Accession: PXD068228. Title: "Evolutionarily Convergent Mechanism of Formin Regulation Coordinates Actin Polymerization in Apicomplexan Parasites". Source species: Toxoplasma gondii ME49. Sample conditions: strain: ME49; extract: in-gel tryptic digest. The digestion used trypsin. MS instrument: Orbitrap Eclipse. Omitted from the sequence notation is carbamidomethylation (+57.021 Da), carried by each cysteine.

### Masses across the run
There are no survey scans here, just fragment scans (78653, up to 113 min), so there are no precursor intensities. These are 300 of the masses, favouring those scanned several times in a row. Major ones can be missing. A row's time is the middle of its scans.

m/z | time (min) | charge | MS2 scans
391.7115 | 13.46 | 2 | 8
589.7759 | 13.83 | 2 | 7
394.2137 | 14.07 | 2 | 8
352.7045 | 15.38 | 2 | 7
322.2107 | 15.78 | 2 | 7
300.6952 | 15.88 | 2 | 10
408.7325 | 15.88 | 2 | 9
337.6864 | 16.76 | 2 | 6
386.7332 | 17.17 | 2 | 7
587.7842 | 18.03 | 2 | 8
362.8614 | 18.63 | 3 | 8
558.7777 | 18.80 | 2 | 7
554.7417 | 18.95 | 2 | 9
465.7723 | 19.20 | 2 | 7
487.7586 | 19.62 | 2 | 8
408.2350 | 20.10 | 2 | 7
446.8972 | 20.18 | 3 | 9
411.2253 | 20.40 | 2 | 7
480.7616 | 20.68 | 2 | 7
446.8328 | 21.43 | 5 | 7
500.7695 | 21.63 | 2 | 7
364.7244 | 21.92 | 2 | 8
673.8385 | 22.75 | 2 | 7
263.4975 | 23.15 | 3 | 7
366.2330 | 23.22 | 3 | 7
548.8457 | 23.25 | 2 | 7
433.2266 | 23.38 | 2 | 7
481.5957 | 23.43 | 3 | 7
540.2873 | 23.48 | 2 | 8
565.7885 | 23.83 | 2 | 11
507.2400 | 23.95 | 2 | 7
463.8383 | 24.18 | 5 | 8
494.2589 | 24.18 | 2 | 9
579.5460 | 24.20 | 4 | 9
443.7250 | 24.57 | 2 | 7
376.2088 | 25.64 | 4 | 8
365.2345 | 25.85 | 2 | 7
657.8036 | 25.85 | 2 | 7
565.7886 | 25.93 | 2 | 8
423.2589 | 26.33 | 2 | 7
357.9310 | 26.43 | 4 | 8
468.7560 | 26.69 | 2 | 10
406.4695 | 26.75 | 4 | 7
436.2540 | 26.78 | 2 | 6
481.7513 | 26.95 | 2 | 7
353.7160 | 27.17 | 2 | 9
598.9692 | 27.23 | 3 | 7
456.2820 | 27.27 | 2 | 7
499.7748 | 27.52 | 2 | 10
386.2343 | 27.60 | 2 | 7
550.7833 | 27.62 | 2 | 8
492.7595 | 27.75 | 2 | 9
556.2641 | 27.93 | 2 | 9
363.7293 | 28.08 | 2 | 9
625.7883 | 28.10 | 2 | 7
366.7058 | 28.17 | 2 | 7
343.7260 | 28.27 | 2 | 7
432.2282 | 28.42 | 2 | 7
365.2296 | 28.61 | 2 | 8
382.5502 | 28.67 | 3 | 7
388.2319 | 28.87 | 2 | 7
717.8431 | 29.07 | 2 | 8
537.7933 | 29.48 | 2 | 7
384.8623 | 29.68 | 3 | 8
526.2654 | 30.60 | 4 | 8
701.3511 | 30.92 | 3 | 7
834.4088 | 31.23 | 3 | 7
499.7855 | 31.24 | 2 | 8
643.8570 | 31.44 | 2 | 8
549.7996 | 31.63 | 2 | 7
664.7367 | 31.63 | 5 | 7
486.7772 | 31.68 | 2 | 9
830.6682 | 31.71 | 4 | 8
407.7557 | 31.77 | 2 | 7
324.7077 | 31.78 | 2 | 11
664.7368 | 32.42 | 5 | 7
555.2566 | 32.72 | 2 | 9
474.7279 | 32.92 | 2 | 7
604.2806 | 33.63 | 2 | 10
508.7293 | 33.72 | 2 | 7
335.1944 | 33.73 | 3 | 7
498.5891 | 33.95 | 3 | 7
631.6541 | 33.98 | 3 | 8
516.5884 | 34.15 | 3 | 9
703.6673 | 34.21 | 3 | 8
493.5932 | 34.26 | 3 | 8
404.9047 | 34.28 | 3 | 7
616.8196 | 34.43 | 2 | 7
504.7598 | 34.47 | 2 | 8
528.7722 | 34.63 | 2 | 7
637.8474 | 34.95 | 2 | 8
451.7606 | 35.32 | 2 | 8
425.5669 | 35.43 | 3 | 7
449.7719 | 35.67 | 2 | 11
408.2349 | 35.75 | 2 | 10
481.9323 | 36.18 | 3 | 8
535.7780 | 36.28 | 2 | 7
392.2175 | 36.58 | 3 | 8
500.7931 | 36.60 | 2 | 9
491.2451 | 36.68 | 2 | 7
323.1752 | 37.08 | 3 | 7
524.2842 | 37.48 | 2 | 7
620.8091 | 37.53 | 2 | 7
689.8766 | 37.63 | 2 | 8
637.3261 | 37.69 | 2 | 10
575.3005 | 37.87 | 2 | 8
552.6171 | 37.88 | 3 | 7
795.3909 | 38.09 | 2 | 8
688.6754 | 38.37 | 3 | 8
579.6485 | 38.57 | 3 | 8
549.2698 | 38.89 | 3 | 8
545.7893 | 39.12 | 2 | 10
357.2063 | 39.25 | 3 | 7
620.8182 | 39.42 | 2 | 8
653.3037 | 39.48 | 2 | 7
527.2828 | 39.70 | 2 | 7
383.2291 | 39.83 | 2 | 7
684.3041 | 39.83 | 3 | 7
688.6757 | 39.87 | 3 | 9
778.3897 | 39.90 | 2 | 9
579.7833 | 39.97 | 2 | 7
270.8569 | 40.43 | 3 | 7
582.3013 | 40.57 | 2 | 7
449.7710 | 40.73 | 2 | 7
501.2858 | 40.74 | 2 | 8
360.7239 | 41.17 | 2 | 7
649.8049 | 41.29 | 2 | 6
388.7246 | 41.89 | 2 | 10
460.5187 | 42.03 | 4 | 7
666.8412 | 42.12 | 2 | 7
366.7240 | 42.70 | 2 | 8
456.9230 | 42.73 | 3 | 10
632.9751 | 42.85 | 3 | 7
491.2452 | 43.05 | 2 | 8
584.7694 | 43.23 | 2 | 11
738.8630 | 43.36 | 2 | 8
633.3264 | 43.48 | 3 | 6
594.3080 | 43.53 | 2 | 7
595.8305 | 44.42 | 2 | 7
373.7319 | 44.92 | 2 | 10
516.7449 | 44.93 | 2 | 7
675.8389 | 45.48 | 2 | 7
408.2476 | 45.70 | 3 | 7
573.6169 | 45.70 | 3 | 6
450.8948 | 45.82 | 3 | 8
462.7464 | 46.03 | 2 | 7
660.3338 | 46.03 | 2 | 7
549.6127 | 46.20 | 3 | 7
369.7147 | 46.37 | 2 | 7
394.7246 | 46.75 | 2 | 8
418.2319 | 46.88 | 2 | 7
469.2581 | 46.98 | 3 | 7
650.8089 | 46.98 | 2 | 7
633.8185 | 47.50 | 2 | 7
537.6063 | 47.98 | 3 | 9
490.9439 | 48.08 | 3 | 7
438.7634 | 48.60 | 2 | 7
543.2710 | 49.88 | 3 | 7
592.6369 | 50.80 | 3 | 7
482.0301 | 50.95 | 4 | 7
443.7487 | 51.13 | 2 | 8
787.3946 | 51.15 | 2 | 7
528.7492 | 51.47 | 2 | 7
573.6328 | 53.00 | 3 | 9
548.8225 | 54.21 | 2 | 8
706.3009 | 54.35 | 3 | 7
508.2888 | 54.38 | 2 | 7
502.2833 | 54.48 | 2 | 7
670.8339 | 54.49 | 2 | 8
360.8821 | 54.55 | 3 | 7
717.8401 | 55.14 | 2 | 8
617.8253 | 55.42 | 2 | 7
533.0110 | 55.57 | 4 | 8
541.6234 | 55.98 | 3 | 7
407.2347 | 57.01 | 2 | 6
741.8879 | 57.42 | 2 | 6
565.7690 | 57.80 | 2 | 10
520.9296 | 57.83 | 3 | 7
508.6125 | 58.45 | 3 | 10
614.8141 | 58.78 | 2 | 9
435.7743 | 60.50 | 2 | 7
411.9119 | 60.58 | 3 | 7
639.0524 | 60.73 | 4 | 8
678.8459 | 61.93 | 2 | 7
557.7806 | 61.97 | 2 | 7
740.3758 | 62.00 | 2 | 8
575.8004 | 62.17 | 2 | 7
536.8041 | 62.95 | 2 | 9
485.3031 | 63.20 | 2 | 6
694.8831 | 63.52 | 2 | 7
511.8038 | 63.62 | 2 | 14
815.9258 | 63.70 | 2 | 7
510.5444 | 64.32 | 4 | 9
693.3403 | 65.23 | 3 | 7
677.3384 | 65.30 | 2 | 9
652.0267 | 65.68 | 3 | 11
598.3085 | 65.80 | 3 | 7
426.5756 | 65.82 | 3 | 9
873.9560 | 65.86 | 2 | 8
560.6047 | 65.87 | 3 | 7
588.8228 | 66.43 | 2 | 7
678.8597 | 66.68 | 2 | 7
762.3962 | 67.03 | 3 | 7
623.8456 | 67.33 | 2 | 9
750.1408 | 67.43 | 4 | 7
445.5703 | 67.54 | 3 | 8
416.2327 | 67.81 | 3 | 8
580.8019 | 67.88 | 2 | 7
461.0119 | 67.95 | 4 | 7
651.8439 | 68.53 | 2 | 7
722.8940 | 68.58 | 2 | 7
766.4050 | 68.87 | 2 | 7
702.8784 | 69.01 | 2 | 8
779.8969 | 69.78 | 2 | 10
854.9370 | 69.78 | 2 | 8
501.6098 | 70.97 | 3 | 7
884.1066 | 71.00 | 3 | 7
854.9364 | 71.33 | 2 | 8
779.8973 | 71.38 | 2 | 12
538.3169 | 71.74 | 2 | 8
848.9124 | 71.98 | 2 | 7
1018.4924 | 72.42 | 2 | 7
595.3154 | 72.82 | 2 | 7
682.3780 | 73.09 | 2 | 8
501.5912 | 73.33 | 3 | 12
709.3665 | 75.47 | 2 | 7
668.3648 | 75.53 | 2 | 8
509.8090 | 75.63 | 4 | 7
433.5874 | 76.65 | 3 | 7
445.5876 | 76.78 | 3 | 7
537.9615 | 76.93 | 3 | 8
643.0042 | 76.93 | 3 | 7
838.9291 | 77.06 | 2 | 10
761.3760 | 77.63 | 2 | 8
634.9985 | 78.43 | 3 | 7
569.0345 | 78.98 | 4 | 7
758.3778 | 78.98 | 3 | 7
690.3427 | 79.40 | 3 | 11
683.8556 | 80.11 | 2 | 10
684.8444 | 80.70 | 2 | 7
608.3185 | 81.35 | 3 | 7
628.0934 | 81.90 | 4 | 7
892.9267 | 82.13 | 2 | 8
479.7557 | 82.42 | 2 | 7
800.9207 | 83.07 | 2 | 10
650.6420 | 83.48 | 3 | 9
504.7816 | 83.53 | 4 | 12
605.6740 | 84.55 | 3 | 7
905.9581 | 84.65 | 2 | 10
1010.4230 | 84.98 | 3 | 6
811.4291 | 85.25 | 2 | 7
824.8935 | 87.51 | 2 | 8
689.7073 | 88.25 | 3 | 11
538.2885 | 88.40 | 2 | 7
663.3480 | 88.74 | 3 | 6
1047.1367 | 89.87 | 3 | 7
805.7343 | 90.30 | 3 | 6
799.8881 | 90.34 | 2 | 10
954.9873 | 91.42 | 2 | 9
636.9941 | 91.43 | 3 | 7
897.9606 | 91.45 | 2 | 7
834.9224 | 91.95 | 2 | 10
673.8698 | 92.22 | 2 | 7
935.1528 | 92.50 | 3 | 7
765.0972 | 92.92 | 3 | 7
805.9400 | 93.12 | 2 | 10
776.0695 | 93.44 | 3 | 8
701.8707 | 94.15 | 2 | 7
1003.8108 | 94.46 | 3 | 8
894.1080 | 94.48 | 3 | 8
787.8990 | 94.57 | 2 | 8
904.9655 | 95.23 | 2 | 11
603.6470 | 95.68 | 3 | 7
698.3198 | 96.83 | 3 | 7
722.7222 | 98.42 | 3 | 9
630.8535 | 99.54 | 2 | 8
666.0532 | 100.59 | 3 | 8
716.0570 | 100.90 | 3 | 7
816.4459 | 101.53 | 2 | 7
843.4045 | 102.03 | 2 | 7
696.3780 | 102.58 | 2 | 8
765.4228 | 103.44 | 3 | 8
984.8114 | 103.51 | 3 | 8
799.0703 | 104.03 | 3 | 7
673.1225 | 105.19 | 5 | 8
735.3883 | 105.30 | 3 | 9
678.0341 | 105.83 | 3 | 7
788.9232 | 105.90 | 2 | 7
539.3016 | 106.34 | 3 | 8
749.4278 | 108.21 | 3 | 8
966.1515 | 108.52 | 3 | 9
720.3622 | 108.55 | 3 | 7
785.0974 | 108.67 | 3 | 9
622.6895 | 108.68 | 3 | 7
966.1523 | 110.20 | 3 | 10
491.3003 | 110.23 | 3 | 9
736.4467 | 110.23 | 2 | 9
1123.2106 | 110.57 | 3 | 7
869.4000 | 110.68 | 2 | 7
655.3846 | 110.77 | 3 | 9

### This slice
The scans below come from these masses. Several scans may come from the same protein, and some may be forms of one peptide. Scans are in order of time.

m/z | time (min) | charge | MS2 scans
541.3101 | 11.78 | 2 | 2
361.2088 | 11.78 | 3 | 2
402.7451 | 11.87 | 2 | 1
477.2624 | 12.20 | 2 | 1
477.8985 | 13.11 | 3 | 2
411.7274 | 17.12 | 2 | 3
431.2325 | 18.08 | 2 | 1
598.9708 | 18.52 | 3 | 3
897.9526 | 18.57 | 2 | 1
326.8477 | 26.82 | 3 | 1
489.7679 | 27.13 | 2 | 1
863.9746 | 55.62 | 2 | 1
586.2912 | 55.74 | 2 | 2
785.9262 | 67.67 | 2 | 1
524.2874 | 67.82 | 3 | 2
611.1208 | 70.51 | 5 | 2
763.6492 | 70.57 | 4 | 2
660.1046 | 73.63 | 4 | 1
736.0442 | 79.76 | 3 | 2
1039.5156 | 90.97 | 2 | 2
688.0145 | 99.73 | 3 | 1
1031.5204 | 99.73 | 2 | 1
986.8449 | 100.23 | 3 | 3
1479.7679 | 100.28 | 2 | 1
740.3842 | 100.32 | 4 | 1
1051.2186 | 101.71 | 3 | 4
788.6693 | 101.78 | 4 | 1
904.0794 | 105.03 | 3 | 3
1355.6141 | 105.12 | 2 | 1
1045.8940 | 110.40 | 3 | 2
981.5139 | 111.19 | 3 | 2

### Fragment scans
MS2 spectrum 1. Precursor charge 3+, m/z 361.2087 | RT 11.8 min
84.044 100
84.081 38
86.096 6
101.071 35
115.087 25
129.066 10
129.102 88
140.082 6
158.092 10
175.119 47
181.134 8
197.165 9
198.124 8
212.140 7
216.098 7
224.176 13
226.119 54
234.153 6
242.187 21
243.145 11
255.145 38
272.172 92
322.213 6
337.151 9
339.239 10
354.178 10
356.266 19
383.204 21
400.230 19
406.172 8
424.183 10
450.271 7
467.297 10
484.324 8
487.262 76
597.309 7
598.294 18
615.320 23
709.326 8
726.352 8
Putative peptide: KLPQQSQPR
Chance of being right: 99%
Source protein: Transmembrane protein (TGME49_311230, A0A125YPQ0)
Fragment annotation:
ion	m/z
Q-NH3 immonium	84.044
K-NH3 immonium	84.081
L/I immonium	86.096
Q immonium	101.071
y1-NH3	158.092
y1	175.119
int(PQ-CO)	198.124
int(QS)	216.098
b2-H2O	224.176
int(PQ)	226.119
b4++	234.153
b2	242.187
y2-NH3	255.145
y2	272.172
b3-NH3	322.213
b3	339.239
int(PQQ)	354.178
y3-NH3	383.204
y3	400.230
b4-NH3	450.271
b4	467.297
y4	487.262
y5-H2O	597.309
y5-NH3	598.294
y5	615.320
y6-NH3	726.352

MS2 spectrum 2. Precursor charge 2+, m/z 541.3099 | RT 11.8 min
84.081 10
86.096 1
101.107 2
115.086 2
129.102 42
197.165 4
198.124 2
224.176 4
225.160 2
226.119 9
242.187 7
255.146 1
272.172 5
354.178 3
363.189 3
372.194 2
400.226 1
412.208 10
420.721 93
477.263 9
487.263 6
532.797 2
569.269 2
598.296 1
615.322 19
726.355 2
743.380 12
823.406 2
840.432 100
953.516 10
Same neutral mass as scan 1, at another charge and at about the same time. The peaks in common include scan 1's b2, y2, y3, y4 and y5.
Putative peptide: KLPQQSQPR
Chance of being right: 99%
Source protein: Transmembrane protein (TGME49_311230, A0A125YPQ0)
Fragment annotation:
ion	m/z
K-NH3 immonium	84.081
L/I immonium	86.096
a1	101.107
int(PQ-CO)	198.124
b2-H2O	224.176
b2-NH3	225.160
int(PQ)	226.119
b2	242.187
y2-NH3	255.146
y2	272.172
int(PQQ)	354.178
y6-H2O++	363.189
y6++	372.194
y3	400.226
y7-NH3++	412.208
y7++	420.721
y8++	477.263
y4	487.263
precursor-NH3++	532.797
int(PQQSQ)	569.269
y5-NH3	598.296
y5	615.322
y6-NH3	726.355
y6	743.380
y7-NH3	823.406
y7	840.432
y8	953.516

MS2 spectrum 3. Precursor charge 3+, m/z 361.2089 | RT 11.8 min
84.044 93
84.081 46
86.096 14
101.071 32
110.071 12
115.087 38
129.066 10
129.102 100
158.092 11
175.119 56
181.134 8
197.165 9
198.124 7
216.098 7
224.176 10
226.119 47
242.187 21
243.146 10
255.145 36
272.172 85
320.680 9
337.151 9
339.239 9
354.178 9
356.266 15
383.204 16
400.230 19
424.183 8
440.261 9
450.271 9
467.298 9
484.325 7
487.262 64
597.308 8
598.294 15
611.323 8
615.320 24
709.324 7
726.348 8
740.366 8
Same neutral mass as scan 2, at another charge and at about the same time. Recurring here: scan 2's b2, y2, y3, y4 and y5.
Putative peptide: KLPQQSQPR
Chance of being right: 99%
Source protein: Transmembrane protein (TGME49_311230, A0A125YPQ0)
Fragment annotation:
ion	m/z
Q-NH3 immonium	84.044
K-NH3 immonium	84.081
L/I immonium	86.096
Q immonium	101.071
y1-NH3	158.092
y1	175.119
int(PQ-CO)	198.124
int(QS)	216.098
b2-H2O	224.176
int(PQ)	226.119
b2	242.187
y2-NH3	255.145
y2	272.172
b3	339.239
int(PQQ)	354.178
y3-NH3	383.204
y3	400.230
b4-NH3	450.271
b4	467.298
y4	487.262
y5-H2O	597.308
y5-NH3	598.294
y5	615.320
y6-NH3	726.348

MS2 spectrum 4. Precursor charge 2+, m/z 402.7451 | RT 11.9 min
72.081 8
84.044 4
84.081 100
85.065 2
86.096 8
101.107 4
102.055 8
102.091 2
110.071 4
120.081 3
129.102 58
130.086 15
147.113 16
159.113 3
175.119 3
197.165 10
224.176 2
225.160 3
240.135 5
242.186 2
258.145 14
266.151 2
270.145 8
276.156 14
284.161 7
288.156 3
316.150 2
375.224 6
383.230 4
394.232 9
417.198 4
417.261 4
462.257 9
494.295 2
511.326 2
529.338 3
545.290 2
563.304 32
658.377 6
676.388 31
Putative peptide: KLTSVEK
Chance of being right: 99%
Source protein: Transmembrane protein (TGME49_311230, A0A125YPQ0)
Fragment annotation:
ion	m/z
V immonium	72.081
E-H2O immonium	84.044
K-NH3 immonium	84.081
L/I immonium	86.096
a1	101.107
E immonium	102.055
y1-H2O	129.102
y1-NH3	130.086
y1	147.113
b2-H2O	224.176
b2-NH3	225.160
b2	242.186
y2-H2O	258.145
int(TSV-H2O)	270.145
y2	276.156
int(TSV)	288.156
int(SVE)	316.150
y3	375.224
precursor-NH3++	394.232
int(TSVE)	417.198
y4	462.257
b5-H2O	511.326
b5	529.338
y5-H2O	545.290
y5	563.304
b6	658.377
y6	676.388

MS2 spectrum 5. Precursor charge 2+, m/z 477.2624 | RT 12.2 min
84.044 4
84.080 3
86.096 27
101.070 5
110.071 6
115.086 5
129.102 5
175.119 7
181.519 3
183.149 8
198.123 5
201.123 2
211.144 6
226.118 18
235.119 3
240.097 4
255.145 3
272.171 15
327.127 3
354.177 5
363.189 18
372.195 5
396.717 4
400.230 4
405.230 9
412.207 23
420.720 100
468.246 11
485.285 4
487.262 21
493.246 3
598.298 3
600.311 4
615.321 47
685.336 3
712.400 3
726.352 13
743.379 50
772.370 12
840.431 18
Relative to scan 1, the neutral mass is about 128.09 Da lighter. Recurring here: that scan's y1, y2, y3, y4 and y5. Shifted by that mass: scan 1's b3 to 211.144 (b2 here).
Putative peptide: LPQQSQPR
Chance of being right: 99%
Source protein: Transmembrane protein (TGME49_311230, A0A125YPQ0)
Fragment annotation:
ion	m/z
Q-NH3 immonium	84.044
L/I immonium	86.096
Q immonium	101.070
y1	175.119
a2	183.149
int(PQ-CO)	198.123
b2	211.144
int(PQ)	226.118
y2-NH3	255.145
y2	272.171
int(PQQ)	354.177
y6-H2O++	363.189
y6++	372.195
y3	400.230
y7-NH3++	412.207
y7++	420.720
y4	487.262
y5-NH3	598.298
y5	615.321
y6-NH3	726.352
y6	743.379
y7	840.431

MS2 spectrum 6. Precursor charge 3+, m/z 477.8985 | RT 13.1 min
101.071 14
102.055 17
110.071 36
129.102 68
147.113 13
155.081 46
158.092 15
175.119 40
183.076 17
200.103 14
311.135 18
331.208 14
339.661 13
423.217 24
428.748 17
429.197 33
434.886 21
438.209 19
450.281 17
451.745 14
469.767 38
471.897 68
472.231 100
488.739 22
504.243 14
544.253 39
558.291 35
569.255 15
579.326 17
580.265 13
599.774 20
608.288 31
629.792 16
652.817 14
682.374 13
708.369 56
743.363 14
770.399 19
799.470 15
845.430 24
Putative peptide: QAQQMHEEFRK
Chance of being right: 99%
Source protein: Transmembrane protein (TGME49_311230, A0A125YPQ0)
Fragment annotation:
ion	m/z
a1	101.071
E immonium	102.055
H immonium	110.071
y1-H2O	129.102
y1	147.113
b2-NH3	183.076
b2	200.103
b3-NH3	311.135
y6++	423.217
b4-H2O	438.209
y3	450.281
precursor-H2O+++	471.897
precursor-H2O+++ iso1	472.231
y7++	488.739
y8-NH3++	544.253
b5-H2O	569.255
y4	579.326
y9-NH3++	608.288
y5	708.369
y6	845.430

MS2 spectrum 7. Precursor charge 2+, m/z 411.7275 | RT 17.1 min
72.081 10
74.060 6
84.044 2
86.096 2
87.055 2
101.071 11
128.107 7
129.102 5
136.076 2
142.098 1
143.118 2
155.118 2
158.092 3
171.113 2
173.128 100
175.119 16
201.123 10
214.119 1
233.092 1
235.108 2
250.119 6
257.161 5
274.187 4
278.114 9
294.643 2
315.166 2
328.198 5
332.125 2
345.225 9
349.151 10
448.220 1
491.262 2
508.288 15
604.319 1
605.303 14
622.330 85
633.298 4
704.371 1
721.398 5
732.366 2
Putative peptide: TVNYAVR
Chance of being right: 99%
Source protein: Transmembrane protein (TGME49_311230, A0A125YPQ0)
Fragment annotation:
ion	m/z
V immonium	72.081
a1	74.060
N immonium	87.055
Y immonium	136.076
int(AV-CO)	143.118
y1-NH3	158.092
int(AV)	171.113
a2	173.128
y1	175.119
b2	201.123
int(VN)	214.119
int(YA)	235.108
int(NY-CO)	250.119
y2-NH3	257.161
y2	274.187
int(NY)	278.114
b3	315.166
y3-NH3	328.198
y3	345.225
int(NYA)	349.151
int(VNYA)	448.220
y4-NH3	491.262
y4	508.288
y5-NH3	605.303
y5	622.330
y6-NH3	704.371
y6	721.398

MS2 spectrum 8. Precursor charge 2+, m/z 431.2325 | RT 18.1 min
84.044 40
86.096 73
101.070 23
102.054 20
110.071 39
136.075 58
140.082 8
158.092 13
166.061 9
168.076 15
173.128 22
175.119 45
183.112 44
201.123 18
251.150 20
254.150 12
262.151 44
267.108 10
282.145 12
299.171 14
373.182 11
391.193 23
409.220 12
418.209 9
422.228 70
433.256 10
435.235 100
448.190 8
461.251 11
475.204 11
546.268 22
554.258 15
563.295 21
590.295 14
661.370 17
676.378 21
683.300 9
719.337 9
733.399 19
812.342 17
Putative peptide: QGLQPYR
Chance of being right: 99%
Source protein: Transmembrane protein (TGME49_311230, A0A125YPQ0)
Fragment annotation:
ion	m/z
Q-NH3 immonium	84.044
L/I immonium	86.096
a1	101.070
Y immonium	136.075
a2	158.092
b2-H2O	168.076
y1	175.119
b3-NH3	282.145
b3	299.171
b4-H2O	409.220
y3-NH3	418.209
precursor-H2O++	422.228
y3	435.235
y4-NH3	546.268
y4	563.295
y5	676.378
y6	733.399
Probably mixed in: EVLHEEYESR [z=3] - y2 262.151, y3 391.193, y4 554.258, y5 683.300, y6 812.342

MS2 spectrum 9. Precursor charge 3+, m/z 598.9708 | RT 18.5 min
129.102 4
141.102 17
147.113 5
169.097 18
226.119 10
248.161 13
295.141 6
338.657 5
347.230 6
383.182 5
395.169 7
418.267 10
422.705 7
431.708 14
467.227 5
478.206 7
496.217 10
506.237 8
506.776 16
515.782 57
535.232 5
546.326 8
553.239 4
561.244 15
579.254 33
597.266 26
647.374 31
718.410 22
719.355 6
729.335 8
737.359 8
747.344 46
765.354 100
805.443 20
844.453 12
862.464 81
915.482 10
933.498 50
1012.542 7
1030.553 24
Putative peptide: EAGHTTPAPAGSATQAVTK
Chance of being right: 99%
Source protein: Transmembrane protein (TGME49_311230, A0A125YPQ0)
Fragment annotation:
ion	m/z
y1-H2O	129.102
int(PA-CO)	141.102
y1	147.113
int(PA)	169.097
int(PAG)	226.119
y2	248.161
b7-H2O++	338.657
y3	347.230
b8++	383.182
b4	395.169
y4	418.267
b9-H2O++	422.705
b9++	431.708
b10++	467.227
b5-H2O	478.206
b5	496.217
y11-H2O++	506.776
y11++	515.782
y5	546.326
b6-H2O	579.254
b6	597.266
y6	647.374
y7	718.410
a8	737.359
b8-H2O	747.344
b8	765.354
y8	805.443
y9-H2O	844.453
y9	862.464
y10	933.498
y11-H2O	1012.542
y11	1030.553

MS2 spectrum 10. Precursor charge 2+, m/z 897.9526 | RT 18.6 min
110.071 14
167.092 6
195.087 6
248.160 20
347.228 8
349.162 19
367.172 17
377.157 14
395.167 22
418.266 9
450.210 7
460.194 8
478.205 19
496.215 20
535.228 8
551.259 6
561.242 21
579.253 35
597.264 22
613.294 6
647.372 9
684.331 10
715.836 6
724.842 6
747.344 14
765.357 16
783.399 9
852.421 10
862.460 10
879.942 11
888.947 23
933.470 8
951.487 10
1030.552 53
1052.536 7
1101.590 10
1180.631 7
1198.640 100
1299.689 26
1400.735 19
The same neutral mass as scan 9, at another charge and at about the same time. Shared peaks include that scan's b6, b8, y2, y3, y4, y6, y9 and y11.
Putative peptide: EAGHTTPAPAGSATQAVTK
Chance of being right: 99%
Source protein: Transmembrane protein (TGME49_311230, A0A125YPQ0)
Fragment annotation:
ion	m/z
H immonium	110.071
int(GH-CO)	167.092
int(GH)	195.087
y2	248.160
y3	347.228
a4	367.172
b4-H2O	377.157
b4	395.167
y4	418.266
b5-H2O	478.205
b5	496.215
b6-H2O	579.253
b6	597.264
y6	647.372
b16-H2O++	715.836
b16++	724.842
b8-H2O	747.344
b8	765.357
y9	862.460
precursor-H2O++	888.947
y11	1030.552
y12	1101.590
y13-H2O	1180.631
y13	1198.640
y14	1299.689
y15	1400.735

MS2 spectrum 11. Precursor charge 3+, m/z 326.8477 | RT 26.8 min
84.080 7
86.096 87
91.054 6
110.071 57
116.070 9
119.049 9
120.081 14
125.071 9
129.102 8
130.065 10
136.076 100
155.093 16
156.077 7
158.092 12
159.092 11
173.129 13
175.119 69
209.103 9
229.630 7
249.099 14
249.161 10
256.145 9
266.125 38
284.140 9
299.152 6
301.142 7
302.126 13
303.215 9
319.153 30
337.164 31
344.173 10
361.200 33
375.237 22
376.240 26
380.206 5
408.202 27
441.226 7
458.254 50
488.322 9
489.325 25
Putative peptide: HQAALPWR
Chance of being right: 99%
Source protein: Transmembrane protein (TGME49_311230, A0A125YPQ0)
Fragment annotation:
ion	m/z
L/I immonium	86.096
H immonium	110.071
y1-NH3	158.092
W immonium	159.092
y1	175.119
y3++	229.630
b2-NH3	249.099
int(PW-CO)	256.145
b2	266.125
int(PW)	284.140
b3-H2O	319.153
b3	337.164
y2-NH3	344.173
y2	361.200
a4	380.206
b4	408.202
y3-NH3	441.226
y3	458.254

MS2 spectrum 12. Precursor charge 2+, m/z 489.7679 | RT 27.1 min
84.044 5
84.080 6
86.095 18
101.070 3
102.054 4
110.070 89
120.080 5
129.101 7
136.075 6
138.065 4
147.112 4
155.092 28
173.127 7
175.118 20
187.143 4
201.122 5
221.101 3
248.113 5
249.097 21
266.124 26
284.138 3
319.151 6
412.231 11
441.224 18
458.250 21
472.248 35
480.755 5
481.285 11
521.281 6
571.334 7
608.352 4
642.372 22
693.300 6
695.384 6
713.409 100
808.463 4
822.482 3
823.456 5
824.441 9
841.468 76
Same neutral mass as scan 11, in a different charge state and at about the same time. Recurring here: that scan's b2, y1 and y3.
Putative peptide: HQAALPWR
Chance of being right: 99%
Source protein: Transmembrane protein (TGME49_311230, A0A125YPQ0)
Fragment annotation:
ion	m/z
Q-NH3 immonium	84.044
L/I immonium	86.095
Q immonium	101.070
H immonium	110.070
y1	175.118
b2-H2O	248.113
b2-NH3	249.097
b2	266.124
int(PW)	284.138
b3-H2O	319.151
y3-NH3	441.224
y3	458.250
precursor-H2O++	480.755
b5	521.281
y4	571.334
y5	642.372
y6	713.409
y7-NH3	824.441
y7	841.468

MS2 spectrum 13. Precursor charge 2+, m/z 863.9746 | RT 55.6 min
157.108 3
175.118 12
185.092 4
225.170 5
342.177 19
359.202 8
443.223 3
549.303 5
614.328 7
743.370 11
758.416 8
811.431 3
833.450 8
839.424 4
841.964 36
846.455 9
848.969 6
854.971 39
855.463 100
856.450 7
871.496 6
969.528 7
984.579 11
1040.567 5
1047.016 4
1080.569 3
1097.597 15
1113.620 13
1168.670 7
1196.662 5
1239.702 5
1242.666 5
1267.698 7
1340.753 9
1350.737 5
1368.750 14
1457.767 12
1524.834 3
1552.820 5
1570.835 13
Putative peptide: RLSQEELIAGVATPSR
Chance of being right: 99%
Source protein: Transmembrane protein (TGME49_311230, A0A125YPQ0)
Fragment annotation:
ion	m/z
y1-H2O	157.108
y1	175.118
int(PS)	185.092
y3-NH3	342.177
y3	359.202
y4-NH3	443.223
b10++	549.303
b5	614.328
b6	743.370
y8	758.416
b7-NH3	839.424
precursor-H2O++	854.971
precursor-NH3++	855.463
b7	856.450
y9	871.496
b8	969.528
y10	984.579
b9	1040.567
b10-NH3	1080.569
b10	1097.597
y11	1113.620
a11	1168.670
b11	1196.662
a12	1239.702
y12	1242.666
b12	1267.698
a13	1340.753
b13-H2O	1350.737
b13	1368.750
y14	1457.767
a15	1524.834
b15	1552.820
y15	1570.835

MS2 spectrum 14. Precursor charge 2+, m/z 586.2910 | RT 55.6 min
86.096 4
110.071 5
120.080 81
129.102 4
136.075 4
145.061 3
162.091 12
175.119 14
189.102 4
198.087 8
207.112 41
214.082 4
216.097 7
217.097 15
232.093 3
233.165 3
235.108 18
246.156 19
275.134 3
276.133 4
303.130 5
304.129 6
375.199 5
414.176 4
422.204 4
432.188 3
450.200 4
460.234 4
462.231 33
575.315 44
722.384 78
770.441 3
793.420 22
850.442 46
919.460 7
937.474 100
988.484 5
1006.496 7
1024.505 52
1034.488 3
Putative peptide: FSSGAFLSEAR
Chance of being right: 99%
Source protein: Transmembrane protein (TGME49_311230, A0A125YPQ0)
Fragment annotation:
ion	m/z
L/I immonium	86.096
F immonium	120.080
int(SG)	145.061
y1	175.119
int(SGA-H2O)	198.087
a2	207.112
int(SSG-H2O)	214.082
int(SGA)	216.097
b2-H2O	217.097
int(SSG)	232.093
b2	235.108
y2	246.156
int(GAF)	276.133
int(SSGA)	303.130
b3-H2O	304.129
y3	375.199
a5	422.204
b5-H2O	432.188
b5	450.200
y9-H2O++	460.234
y4	462.231
y5	575.315
y6	722.384
y7	793.420
y8	850.442
y9-H2O	919.460
y9	937.474
y10-H2O	1006.496
y10	1024.505

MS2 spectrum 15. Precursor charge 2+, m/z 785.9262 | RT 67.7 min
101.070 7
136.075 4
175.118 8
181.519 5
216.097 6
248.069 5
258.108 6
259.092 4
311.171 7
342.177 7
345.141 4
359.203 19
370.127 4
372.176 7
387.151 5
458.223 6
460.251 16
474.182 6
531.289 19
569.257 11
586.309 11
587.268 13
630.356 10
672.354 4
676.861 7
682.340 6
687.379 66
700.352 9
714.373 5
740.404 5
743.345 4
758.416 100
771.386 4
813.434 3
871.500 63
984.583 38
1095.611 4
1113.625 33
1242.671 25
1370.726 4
Relative to scan 13, this peptide measures about 156.10 Da lighter. Shared peaks include scan 13's y1, y3, y8, y9, y10, y11 and y12. Moved by the same mass: scan 13's b5 to 458.223 (b4 here), b6 to 587.268 (b5 here), b7 to 700.352 (b6 here), b8 to 813.434 (b7 here).
Putative peptide: LSQEELIAGVATPSR
Chance of being right: 99%
Source protein: Transmembrane protein (TGME49_311230, A0A125YPQ0)
Fragment annotation:
ion	m/z
Q immonium	101.070
y1	175.118
int(SQ)	216.097
int(QE)	258.108
int(EE)	259.092
b3-H2O	311.171
y3-NH3	342.177
int(SQE)	345.141
y3	359.203
int(EEL)	372.176
int(QEE)	387.151
b4	458.223
y4	460.251
int(SQEE)	474.182
y5	531.289
b5-H2O	569.257
b5	587.268
y6	630.356
a6	672.354
y13-H2O++	676.861
b6-H2O	682.340
y7	687.379
b6	700.352
y8-H2O	740.404
y8	758.416
b7	813.434
y9	871.500
y10	984.583
y11-H2O	1095.611
y11	1113.625
y12	1242.671
y13	1370.726

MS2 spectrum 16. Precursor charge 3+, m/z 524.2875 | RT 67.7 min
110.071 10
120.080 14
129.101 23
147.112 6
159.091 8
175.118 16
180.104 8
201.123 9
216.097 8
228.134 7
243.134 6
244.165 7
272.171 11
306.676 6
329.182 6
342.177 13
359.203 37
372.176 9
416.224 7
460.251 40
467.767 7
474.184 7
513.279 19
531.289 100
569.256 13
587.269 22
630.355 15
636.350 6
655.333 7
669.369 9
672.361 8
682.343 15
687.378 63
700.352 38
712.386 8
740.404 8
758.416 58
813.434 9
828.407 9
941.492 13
Same neutral mass as scan 15, in a different charge state and at about the same time. The peaks in common include scan 15's b7, y1, y3, y4, y5, y6, y7 and y8.
Putative peptide: LSQEELIAGVATPSR
Chance of being right: 99%
Source protein: Transmembrane protein (TGME49_311230, A0A125YPQ0)
Fragment annotation:
ion	m/z
y1	175.118
y3++	180.104
b2	201.123
int(SQ)	216.097
int(AGV)	228.134
int(EL)	243.134
y6-H2O++	306.676
b3	329.182
y3-NH3	342.177
y3	359.203
int(EEL)	372.176
y4	460.251
int(SQEE)	474.184
y5-H2O	513.279
y5	531.289
b5-H2O	569.256
b5	587.269
y6	630.355
y7-H2O	669.369
b6-H2O	682.343
y7	687.378
b6	700.352
y8-H2O	740.404
y8	758.416
b7	813.434
b9	941.492

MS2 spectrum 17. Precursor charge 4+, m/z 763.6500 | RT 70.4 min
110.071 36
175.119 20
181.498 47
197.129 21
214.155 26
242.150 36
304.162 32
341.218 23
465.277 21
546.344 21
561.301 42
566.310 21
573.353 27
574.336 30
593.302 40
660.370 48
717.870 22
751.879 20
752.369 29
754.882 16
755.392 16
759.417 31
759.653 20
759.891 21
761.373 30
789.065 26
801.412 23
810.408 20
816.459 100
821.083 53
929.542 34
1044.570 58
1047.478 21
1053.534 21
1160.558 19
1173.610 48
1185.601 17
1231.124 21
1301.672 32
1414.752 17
Putative peptide: QLVLHPPPHESSESVLQEDLGVVKEER
Chance of being right: 99%
Source protein: Transmembrane protein (TGME49_311230, A0A125YPQ0)
Fragment annotation:
ion	m/z
H immonium	110.071
y1	175.119
a2	214.155
b2	242.150
y2	304.162
b3	341.218
y8++	465.277
y4	561.301
b5-H2O	573.353
b5-NH3	574.336
y5	660.370
b14-NH3++	761.373
b15-H2O++	810.408
y7	816.459
y22+++	821.083
y8	929.542
y9	1044.570
y10	1173.610
y22++	1231.124
y11	1301.672
y12	1414.752

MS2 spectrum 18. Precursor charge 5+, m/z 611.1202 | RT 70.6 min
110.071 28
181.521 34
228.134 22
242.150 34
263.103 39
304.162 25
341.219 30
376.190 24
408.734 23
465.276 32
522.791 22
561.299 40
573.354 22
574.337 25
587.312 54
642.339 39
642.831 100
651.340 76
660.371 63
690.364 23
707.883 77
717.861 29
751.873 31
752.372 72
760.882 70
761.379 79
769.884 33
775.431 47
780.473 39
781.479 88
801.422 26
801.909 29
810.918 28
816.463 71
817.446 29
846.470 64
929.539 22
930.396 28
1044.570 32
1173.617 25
The same neutral mass as scan 17, at another charge and at about the same time. Shared peaks include that scan's y2, y4, y5, y7, y8, y8++, y9 and y10.
Putative peptide: QLVLHPPPHESSESVLQEDLGVVKEER
Chance of being right: 90%
Source protein: Transmembrane protein (TGME49_311230, A0A125YPQ0)
Fragment annotation:
ion	m/z
H immonium	110.071
b2	242.150
y2	304.162
b3	341.219
y7++	408.734
y8++	465.276
y9++	522.791
y4	561.299
b5-H2O	573.354
b5-NH3	574.337
y10++	587.312
y11-H2O++	642.339
y11-NH3++	642.831
y11++	651.340
y5	660.371
y12++	707.883
b13-NH3++	717.861
b14-H2O++	760.882
b14-NH3++	761.379
b14++	769.884
y7	816.463
y8	929.539
y9	1044.570
y10	1173.617

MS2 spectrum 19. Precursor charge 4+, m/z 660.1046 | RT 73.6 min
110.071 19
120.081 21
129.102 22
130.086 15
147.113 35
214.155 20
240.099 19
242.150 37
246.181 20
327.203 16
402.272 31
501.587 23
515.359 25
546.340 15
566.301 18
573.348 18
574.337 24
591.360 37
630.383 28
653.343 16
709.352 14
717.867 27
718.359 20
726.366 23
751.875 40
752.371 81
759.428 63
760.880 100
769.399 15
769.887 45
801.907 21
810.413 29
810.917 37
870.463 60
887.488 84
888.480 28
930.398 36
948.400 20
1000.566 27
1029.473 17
Against scan 18, the neutral mass is about 414.18 Da lighter. Recurring here: that scan's b2 and b14++. Moved by the same mass: scan 18's y8 to 515.359 (y5 here), y9 to 630.383 (y6 here), y10 to 759.428 (y7 here).
Putative peptide: QLVLHPPPHESSESVLQEDLGVVK
Chance of being right: 99%
Source protein: Transmembrane protein (TGME49_311230, A0A125YPQ0)
Fragment annotation:
ion	m/z
H immonium	110.071
y1-H2O	129.102
y1-NH3	130.086
y1	147.113
a2	214.155
b2	242.150
y2	246.181
y4	402.272
y5	515.359
b10-NH3++	566.301
b5-H2O	573.348
b5-NH3	574.337
b5	591.360
y6	630.383
b12-NH3++	653.343
b13-NH3++	717.867
b13++	726.366
y7	759.428
b14-H2O++	760.880
b14++	769.887
b15-H2O++	810.413
b15-NH3++	810.917
y8-NH3	870.463
y8	887.488
y9	1000.566

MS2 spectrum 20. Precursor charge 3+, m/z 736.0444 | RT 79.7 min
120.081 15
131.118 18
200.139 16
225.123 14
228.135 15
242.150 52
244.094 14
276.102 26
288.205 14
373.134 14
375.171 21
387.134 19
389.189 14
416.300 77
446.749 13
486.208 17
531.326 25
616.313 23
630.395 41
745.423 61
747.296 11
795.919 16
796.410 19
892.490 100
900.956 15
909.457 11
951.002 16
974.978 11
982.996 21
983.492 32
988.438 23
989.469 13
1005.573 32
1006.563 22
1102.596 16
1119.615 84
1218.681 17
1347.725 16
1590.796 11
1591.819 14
Putative peptide: IQM(ox)QVDQEVNLFDVDLRK
Chance of being right: 99%
Source protein: Transmembrane protein (TGME49_311230, A0A125YPQ0)
Fragment annotation:
ion	m/z
F immonium	120.081
y3-NH3++	200.139
b2-NH3	225.123
int(QV)	228.135
b2	242.150
int(DQ)	244.094
int(QM(ox))	276.102
int(DQE)	373.134
int(M(ox)QV)	375.171
b3	389.189
y3	416.300
y7++	446.749
y4	531.326
b5	616.313
y5	630.395
y6	745.423
y13++	795.919
y7	892.490
y15-NH3++	900.956
y16++	982.996
y16++ iso1	983.492
b8	988.438
y8	1005.573
y9-NH3	1102.596
y9	1119.615
y10	1218.681
y11	1347.725
y13	1590.796

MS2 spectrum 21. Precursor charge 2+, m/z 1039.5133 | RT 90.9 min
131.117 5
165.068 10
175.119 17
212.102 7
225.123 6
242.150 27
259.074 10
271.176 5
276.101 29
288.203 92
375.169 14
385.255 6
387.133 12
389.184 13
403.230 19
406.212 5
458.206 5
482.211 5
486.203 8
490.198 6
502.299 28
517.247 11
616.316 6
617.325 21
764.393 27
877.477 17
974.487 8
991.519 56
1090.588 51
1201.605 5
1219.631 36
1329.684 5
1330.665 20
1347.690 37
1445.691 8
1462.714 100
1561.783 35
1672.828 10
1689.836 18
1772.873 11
Against scan 20, this peptide measures about 128.10 Da lighter. Shared peaks include that scan's b2, b3 and b5. Moved by the same mass: scan 20's y3 to 288.203 (y2 here), y4 to 403.230 (y3 here), y5 to 502.299 (y4 here), y6 to 617.325 (y5 here), y7 to 764.393 (y6 here).
Putative peptide: IQM(ox)QVDQEVNLFDVDLR
Chance of being right: 99%
Source protein: Transmembrane protein (TGME49_311230, A0A125YPQ0)
Fragment annotation:
ion	m/z
y1	175.119
b2-NH3	225.123
b2	242.150
y2-NH3	271.176
int(QM(ox))	276.101
y2	288.203
int(M(ox)QV)	375.169
b3	389.184
y3	403.230
int(M(ox)QVD)	490.198
y4	502.299
b4	517.247
b5	616.316
y5	617.325
y6	764.393
y7	877.477
y8-NH3	974.487
y8	991.519
y9	1090.588
y10	1219.631
y11-H2O	1329.684
y11-NH3	1330.665
y11	1347.690
y12-NH3	1445.691
y12	1462.714
y13	1561.783
y14-NH3	1672.828
y14	1689.836
y15-CH4SO	1772.873

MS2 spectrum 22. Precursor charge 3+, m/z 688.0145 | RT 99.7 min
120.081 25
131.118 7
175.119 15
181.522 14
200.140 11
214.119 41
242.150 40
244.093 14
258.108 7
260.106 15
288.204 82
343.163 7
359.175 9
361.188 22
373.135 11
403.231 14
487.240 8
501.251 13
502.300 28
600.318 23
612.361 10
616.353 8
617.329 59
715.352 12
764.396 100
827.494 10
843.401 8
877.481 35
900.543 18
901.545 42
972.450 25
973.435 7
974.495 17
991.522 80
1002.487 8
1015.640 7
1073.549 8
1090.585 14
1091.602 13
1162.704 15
Against scan 21, the neutral mass is about 15.99 Da lighter. Shared peaks include that scan's y2, y3, y4, y5, y6, y7, y8 and y9. Shifted by that mass: that scan's b4 to 501.251, b5 to 600.318.
Putative peptide: IQMQVDQEVNLFDVDLR
Chance of being right: 99%
Source protein: Transmembrane protein (TGME49_311230, A0A125YPQ0)
Fragment annotation:
ion	m/z
F immonium	120.081
y1	175.119
int(VN)	214.119
b2	242.150
int(DQ)	244.093
int(QE)	258.108
int(QM)	260.106
y2	288.204
int(QVD)	343.163
int(MQV)	359.175
int(DQE)	373.135
y3	403.231
b4	501.251
y4	502.300
b5	600.318
y5	617.329
b6	715.352
y6	764.396
b7	843.401
y7	877.481
b8	972.450
y8-NH3	974.495
y8	991.522
y9	1090.585

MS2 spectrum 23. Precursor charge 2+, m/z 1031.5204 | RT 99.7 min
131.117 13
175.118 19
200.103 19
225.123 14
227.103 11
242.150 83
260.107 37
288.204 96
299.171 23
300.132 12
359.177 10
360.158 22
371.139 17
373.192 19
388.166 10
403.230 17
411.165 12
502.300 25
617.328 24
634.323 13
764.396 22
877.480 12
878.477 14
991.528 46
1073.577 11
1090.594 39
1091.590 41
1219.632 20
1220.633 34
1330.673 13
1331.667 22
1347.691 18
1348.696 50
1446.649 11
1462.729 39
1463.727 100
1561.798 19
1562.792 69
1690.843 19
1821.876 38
Same neutral mass as scan 22, in a different charge state and at about the same time. The peaks in common include that scan's y2, y3, y4, y5, y6, y7, y8 and y9.
Putative peptide: IQMQVDQEVNLFDVDLR
Chance of being right: 99%
Source protein: Transmembrane protein (TGME49_311230, A0A125YPQ0)
Fragment annotation:
ion	m/z
y1	175.118
b2-NH3	225.123
b2	242.150
int(QM)	260.107
y2	288.204
int(MQV)	359.177
b3	373.192
int(QMQ)	388.166
y3	403.230
y4	502.300
y5	617.328
y6	764.396
y7	877.480
y8	991.528
y9-NH3	1073.577
y9	1090.594
y9 iso1	1091.590
y10	1219.632
y11-NH3	1330.673
y11	1347.691
y12	1462.729
y13	1561.798

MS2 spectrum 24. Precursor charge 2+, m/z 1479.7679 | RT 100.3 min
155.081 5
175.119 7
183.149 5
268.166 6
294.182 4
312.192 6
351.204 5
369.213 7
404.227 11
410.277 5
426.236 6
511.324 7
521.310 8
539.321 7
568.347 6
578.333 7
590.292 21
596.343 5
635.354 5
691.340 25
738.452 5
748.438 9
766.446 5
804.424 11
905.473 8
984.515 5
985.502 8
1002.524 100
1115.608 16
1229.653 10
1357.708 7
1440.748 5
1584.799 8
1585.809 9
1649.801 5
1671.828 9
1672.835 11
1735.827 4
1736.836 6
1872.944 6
Putative peptide: GLGPLTGGILGSSLSGSM(ox)QNLPTLTGEQTR
Chance of being right: 90%
Source protein: Transmembrane protein (TGME49_311230, A0A125YPQ0)
Fragment annotation:
ion	m/z
int(GP)	155.081
y1	175.119
int(LGP)	268.166
int(PLT-H2O)	294.182
int(PLT)	312.192
int(GPLT)	369.213
y3	404.227
int(NLPT)	426.236
a6	511.324
b6-H2O	521.310
b6	539.321
a7	568.347
b7-H2O	578.333
y5	590.292
b7	596.343
b8-H2O	635.354
y6	691.340
a9	738.452
b9-H2O	748.438
b9	766.446
y7	804.424
y8	905.473
y9-H2O	984.515
y9-NH3	985.502
y9	1002.524
y10	1115.608
y11	1229.653
y12	1357.708
y13-CH4SO	1440.748
y15-CH4SO	1584.799
y15-CH4SO iso1	1585.809
y16-CH4SO	1671.828
y16-CH4SO iso1	1672.835
y16	1735.827
y16 iso1	1736.836

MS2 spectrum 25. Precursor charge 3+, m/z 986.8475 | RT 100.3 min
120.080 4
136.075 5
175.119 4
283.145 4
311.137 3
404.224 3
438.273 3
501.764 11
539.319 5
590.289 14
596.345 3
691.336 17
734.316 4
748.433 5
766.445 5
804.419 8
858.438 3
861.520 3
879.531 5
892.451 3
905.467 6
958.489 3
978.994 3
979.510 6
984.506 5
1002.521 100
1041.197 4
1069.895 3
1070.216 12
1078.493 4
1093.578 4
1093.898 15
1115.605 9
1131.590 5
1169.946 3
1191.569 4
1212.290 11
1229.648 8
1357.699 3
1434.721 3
The same neutral mass as scan 24, in a different charge state and at about the same time. Recurring here: that scan's y5, y6, y7, y8, y9, y10, y11 and y12.
Putative peptide: GLGPLTGGILGSSLSGSM(ox)QNLPTLTGEQTR
Chance of being right: 99%
Source protein: Transmembrane protein (TGME49_311230, A0A125YPQ0)
Fragment annotation:
ion	m/z
y1	175.119
y3	404.224
b5	438.273
y9++	501.764
b6	539.319
y5	590.289
b7	596.345
y6	691.336
b9-H2O	748.433
b9	766.445
y7	804.419
b10-H2O	861.520
b10	879.531
y8	905.467
y9-H2O	984.506
y9	1002.521
y10	1115.605
y11	1229.648
y12	1357.699

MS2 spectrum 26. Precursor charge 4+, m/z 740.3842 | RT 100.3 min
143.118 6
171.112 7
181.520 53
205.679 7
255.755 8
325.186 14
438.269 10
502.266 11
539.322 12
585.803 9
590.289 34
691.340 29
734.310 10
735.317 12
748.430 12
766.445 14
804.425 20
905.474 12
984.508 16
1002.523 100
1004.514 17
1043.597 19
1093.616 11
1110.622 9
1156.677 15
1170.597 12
The same neutral mass as scan 25, in a different charge state and at about the same time. Recurring here: that scan's b5, b6, b9, y5, y6, y7, y8 and y9.
Putative peptide: GLGPLTGGILGSSLSGSM(ox)QNLPTLTGEQTR
Chance of being right: 90%
Source protein: Transmembrane protein (TGME49_311230, A0A125YPQ0)
Fragment annotation:
ion	m/z
a2	143.118
b2	171.112
b4	325.186
b5	438.269
b6	539.322
y5	590.289
y6	691.340
b9-H2O	748.430
b9	766.445
y7	804.425
y8	905.474
y9-H2O	984.508
y9	1002.523
b13	1110.622

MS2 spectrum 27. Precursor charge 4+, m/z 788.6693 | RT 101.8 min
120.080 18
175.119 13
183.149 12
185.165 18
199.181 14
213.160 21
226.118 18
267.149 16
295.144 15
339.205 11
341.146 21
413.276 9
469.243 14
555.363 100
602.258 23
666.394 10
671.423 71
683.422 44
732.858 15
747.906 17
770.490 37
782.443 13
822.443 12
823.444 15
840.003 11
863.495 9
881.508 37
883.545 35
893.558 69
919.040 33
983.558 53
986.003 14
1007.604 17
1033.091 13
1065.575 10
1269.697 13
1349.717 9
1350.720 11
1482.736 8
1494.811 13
Putative peptide: LVVTPQSGVPSSASLSM(ox)PQDFNPLQPLVAR
Chance of being right: 90%
Source protein: Transmembrane protein (TGME49_311230, A0A125YPQ0)
Fragment annotation:
ion	m/z
F immonium	120.080
y1	175.119
a2	185.165
b2	213.160
int(PQ)	226.118
int(PLQ)	339.205
int(PQD)	341.146
b4	413.276
int(PQSGV)	469.243
y5	555.363
int(PQDFN)	602.258
y6-NH3	666.394
y6	683.422
y13++	747.906
b8	782.443
b9-H2O	863.495
b9	881.508
y8	893.558
y9	1007.604
y11	1269.697
y13	1494.811

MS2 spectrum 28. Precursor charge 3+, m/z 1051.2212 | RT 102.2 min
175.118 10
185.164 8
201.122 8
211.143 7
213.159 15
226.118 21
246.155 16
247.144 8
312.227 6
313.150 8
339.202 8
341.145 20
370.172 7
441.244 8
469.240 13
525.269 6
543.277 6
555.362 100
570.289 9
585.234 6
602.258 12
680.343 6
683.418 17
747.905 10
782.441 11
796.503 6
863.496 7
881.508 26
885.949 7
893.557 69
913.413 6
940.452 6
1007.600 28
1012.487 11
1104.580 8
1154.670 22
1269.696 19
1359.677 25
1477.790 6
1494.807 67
The same neutral mass as scan 27, in a different charge state and at about the same time. Shared peaks include scan 27's y1, y5, y6, y8, y9, y11, y13 and y13++.
Putative peptide: LVVTPQSGVPSSASLSM(ox)PQDFNPLQPLVAR
Chance of being right: 90%
Source protein: Transmembrane protein (TGME49_311230, A0A125YPQ0)
Fragment annotation:
ion	m/z
y1	175.118
a2	185.164
int(VT)	201.122
int(PL)	211.143
b2	213.159
int(PQ)	226.118
y2	246.155
b3	312.227
int(PQS)	313.150
int(PLQ)	339.202
int(PQD)	341.145
int(PQSG)	370.172
int(PQSGV)	469.240
int(PSSASL)	543.277
y5	555.362
int(PQDFN)	602.258
y6	683.418
y13++	747.905
b8	782.441
y7	796.503
b9-H2O	863.496
b9	881.508
y8	893.557
y9	1007.600
y10	1154.670
y11	1269.696
y13-NH3	1477.790
y13	1494.807

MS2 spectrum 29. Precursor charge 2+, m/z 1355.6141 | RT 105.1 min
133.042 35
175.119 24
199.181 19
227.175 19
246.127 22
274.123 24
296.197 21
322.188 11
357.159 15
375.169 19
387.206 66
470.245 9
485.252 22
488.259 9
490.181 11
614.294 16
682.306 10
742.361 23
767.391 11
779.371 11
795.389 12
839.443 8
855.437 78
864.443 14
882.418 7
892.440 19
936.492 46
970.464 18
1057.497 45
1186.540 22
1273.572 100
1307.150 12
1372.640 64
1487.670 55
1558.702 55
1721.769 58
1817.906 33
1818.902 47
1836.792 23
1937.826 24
Putative peptide: LLCLTGDTDYADVSESDLQEYFR
Chance of being right: 98%
Source protein: Transmembrane protein (TGME49_311230, A0A125YPQ0)
Fragment annotation:
ion	m/z
C(cam) immonium	133.042
y1	175.119
a2	199.181
b2	227.175
int(LC-CO)	246.127
int(LC)	274.123
y2	322.188
int(CLT-H2O)	357.159
int(CLT)	375.169
b3	387.206
y3	485.252
y4	614.294
y6	855.437
y7	970.464
y8	1057.497
y9	1186.540
y10	1273.572
y11	1372.640
y12	1487.670
y13	1558.702
y14	1721.769
y15	1836.792
y16	1937.826

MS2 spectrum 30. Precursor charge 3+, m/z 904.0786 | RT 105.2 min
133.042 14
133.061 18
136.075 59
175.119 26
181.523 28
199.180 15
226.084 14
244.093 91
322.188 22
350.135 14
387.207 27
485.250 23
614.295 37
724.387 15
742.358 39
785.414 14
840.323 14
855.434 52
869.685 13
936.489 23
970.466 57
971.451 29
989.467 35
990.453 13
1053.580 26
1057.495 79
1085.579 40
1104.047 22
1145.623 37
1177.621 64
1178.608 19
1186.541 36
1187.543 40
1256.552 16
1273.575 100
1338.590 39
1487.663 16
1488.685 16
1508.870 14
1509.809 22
The same neutral mass as scan 29, in a different charge state and at about the same time. The peaks in common include that scan's y3, y4, y6, y7, y8, y9, y10 and y12.
Putative peptide: LLCLTGDTDYADVSESDLQEYFR
Chance of being right: 99%
Source protein: Transmembrane protein (TGME49_311230, A0A125YPQ0)
Fragment annotation:
ion	m/z
C(cam) immonium	133.042
Y immonium	136.075
y1	175.119
a2	199.180
y2	322.188
int(DYA)	350.135
b3	387.207
y3	485.250
y4	614.295
y5	742.358
y6	855.434
y7	970.466
b9-H2O	971.451
b9	989.467
y8	1057.495
y9	1186.541
y9 iso1	1187.543
y10-NH3	1256.552
y10	1273.575
b12	1338.590
y12	1487.663

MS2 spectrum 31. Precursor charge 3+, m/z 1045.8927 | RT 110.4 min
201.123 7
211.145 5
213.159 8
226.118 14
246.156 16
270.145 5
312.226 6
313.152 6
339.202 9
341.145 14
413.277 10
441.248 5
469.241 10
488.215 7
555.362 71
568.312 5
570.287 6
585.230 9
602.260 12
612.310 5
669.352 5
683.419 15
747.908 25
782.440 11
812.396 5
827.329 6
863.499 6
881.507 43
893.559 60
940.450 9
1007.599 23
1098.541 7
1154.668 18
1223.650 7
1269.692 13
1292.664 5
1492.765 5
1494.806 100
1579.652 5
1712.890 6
Compared with scan 28, this peptide measures about 15.99 Da lighter. Shared peaks include that scan's y5, y6, y8, y9, y10, y11, y13 and y13++.
Putative peptide: LVVTPQSGVPSSASLSMPQDFNPLQPLVAR
Chance of being right: 99%
Source protein: Transmembrane protein (TGME49_311230, A0A125YPQ0)
Fragment annotation:
ion	m/z
int(VT)	201.123
int(PL)	211.145
b2	213.159
int(PQ)	226.118
y2	246.156
b3	312.226
int(PQS)	313.152
int(PLQ)	339.202
int(PQD)	341.145
b4	413.277
int(PQSGV)	469.241
int(PQDF)	488.215
y5	555.362
int(PQDFN)	602.260
y6	683.419
y13++	747.908
b8	782.440
b9-H2O	863.499
b9	881.507
y8	893.559
y9	1007.599
y10	1154.668
y11	1269.692
y13	1494.806
y15	1712.890

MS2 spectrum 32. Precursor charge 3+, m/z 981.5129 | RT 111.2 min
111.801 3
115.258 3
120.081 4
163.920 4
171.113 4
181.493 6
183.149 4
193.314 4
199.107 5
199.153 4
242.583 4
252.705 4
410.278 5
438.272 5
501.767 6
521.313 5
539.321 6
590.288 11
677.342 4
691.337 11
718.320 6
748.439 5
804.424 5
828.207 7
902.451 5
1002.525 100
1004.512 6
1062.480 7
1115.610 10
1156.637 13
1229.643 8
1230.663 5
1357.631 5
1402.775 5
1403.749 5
Against scan 26, this peptide measures about 15.99 Da lighter. Recurring here: scan 26's b2, b5, b6, y5, y6, y7 and y9.
Putative peptide: GLGPLTGGILGSSLSGSMQNLPTLTGEQTR
Chance of being right: 90%
Source protein: Transmembrane protein (TGME49_311230, A0A125YPQ0)
Fragment annotation:
ion	m/z
b2	171.113
int(PT)	199.107
a5	410.278
b5	438.272
y9++	501.767
b6-H2O	521.313
b6	539.321
y5	590.288
y6	691.337
b9-H2O	748.439
y7	804.424
y9	1002.525
y10	1115.610
y11	1229.643

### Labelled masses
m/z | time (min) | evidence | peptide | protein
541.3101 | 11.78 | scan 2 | KLPQQSQPR | Transmembrane protein (A0A125YPQ0)
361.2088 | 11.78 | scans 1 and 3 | KLPQQSQPR | Transmembrane protein (A0A125YPQ0)
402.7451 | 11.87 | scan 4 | KLTSVEK | Transmembrane protein (A0A125YPQ0)
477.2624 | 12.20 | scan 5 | LPQQSQPR | Transmembrane protein (A0A125YPQ0)
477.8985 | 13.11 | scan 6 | QAQQMHEEFRK | Transmembrane protein (A0A125YPQ0)
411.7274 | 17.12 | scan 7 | TVNYAVR | Transmembrane protein (A0A125YPQ0)
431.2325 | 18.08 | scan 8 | QGLQPYR | Transmembrane protein (A0A125YPQ0)
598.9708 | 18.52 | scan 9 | EAGHTTPAPAGSATQAVTK | Transmembrane protein (A0A125YPQ0)
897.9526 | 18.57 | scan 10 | EAGHTTPAPAGSATQAVTK | Transmembrane protein (A0A125YPQ0)
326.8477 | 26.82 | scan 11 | HQAALPWR | Transmembrane protein (A0A125YPQ0)
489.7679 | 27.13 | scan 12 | HQAALPWR | Transmembrane protein (A0A125YPQ0)
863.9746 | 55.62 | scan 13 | RLSQEELIAGVATPSR | Transmembrane protein (A0A125YPQ0)
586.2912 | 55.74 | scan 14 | FSSGAFLSEAR | Transmembrane protein (A0A125YPQ0)
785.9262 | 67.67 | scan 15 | LSQEELIAGVATPSR | Transmembrane protein (A0A125YPQ0)
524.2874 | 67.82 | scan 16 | LSQEELIAGVATPSR | Transmembrane protein (A0A125YPQ0)
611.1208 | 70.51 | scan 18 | QLVLHPPPHESSESVLQEDLGVVKEER | Transmembrane protein (A0A125YPQ0)
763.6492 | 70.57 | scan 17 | QLVLHPPPHESSESVLQEDLGVVKEER | Transmembrane protein (A0A125YPQ0)
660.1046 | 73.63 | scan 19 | QLVLHPPPHESSESVLQEDLGVVK | Transmembrane protein (A0A125YPQ0)
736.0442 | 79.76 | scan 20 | IQM(ox)QVDQEVNLFDVDLRK | Transmembrane protein (A0A125YPQ0)
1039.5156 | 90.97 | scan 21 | IQM(ox)QVDQEVNLFDVDLR | Transmembrane protein (A0A125YPQ0)
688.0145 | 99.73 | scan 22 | IQMQVDQEVNLFDVDLR | Transmembrane protein (A0A125YPQ0)
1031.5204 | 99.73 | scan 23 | IQMQVDQEVNLFDVDLR | Transmembrane protein (A0A125YPQ0)
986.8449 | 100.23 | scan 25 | GLGPLTGGILGSSLSGSM(ox)QNLPTLTGEQTR | Transmembrane protein (A0A125YPQ0)
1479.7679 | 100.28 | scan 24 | GLGPLTGGILGSSLSGSM(ox)QNLPTLTGEQTR | Transmembrane protein (A0A125YPQ0)
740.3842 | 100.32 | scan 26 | GLGPLTGGILGSSLSGSM(ox)QNLPTLTGEQTR | Transmembrane protein (A0A125YPQ0)
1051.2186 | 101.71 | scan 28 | LVVTPQSGVPSSASLSM(ox)PQDFNPLQPLVAR | Transmembrane protein (A0A125YPQ0)
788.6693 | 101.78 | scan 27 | LVVTPQSGVPSSASLSM(ox)PQDFNPLQPLVAR | Transmembrane protein (A0A125YPQ0)
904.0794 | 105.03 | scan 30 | LLCLTGDTDYADVSESDLQEYFR | Transmembrane protein (A0A125YPQ0)
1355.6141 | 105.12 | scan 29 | LLCLTGDTDYADVSESDLQEYFR | Transmembrane protein (A0A125YPQ0)
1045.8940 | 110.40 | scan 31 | LVVTPQSGVPSSASLSMPQDFNPLQPLVAR | Transmembrane protein (A0A125YPQ0)
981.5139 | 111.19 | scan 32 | GLGPLTGGILGSSLSGSMQNLPTLTGEQTR | Transmembrane protein (A0A125YPQ0)

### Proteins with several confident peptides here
- Scans 1, 2, 3, 4, 5, 6, 7, 8, 9, 10, 11, 12, 13, 14, 15, 16, 17, 18, 19, 20, 21, 22, 23, 24, 25, 26, 27, 28, 29, 30, 31 and 32: 18 peptides of Transmembrane protein (TGME49_311230, A0A125YPQ0). These scans cover residues 3652-3662, 3667-3690, 3699-3728, 3738-3765, 3824-3853, 3861-3905, 3925-3940, 3995-4005 and 4010-4036 of its 4690 residues.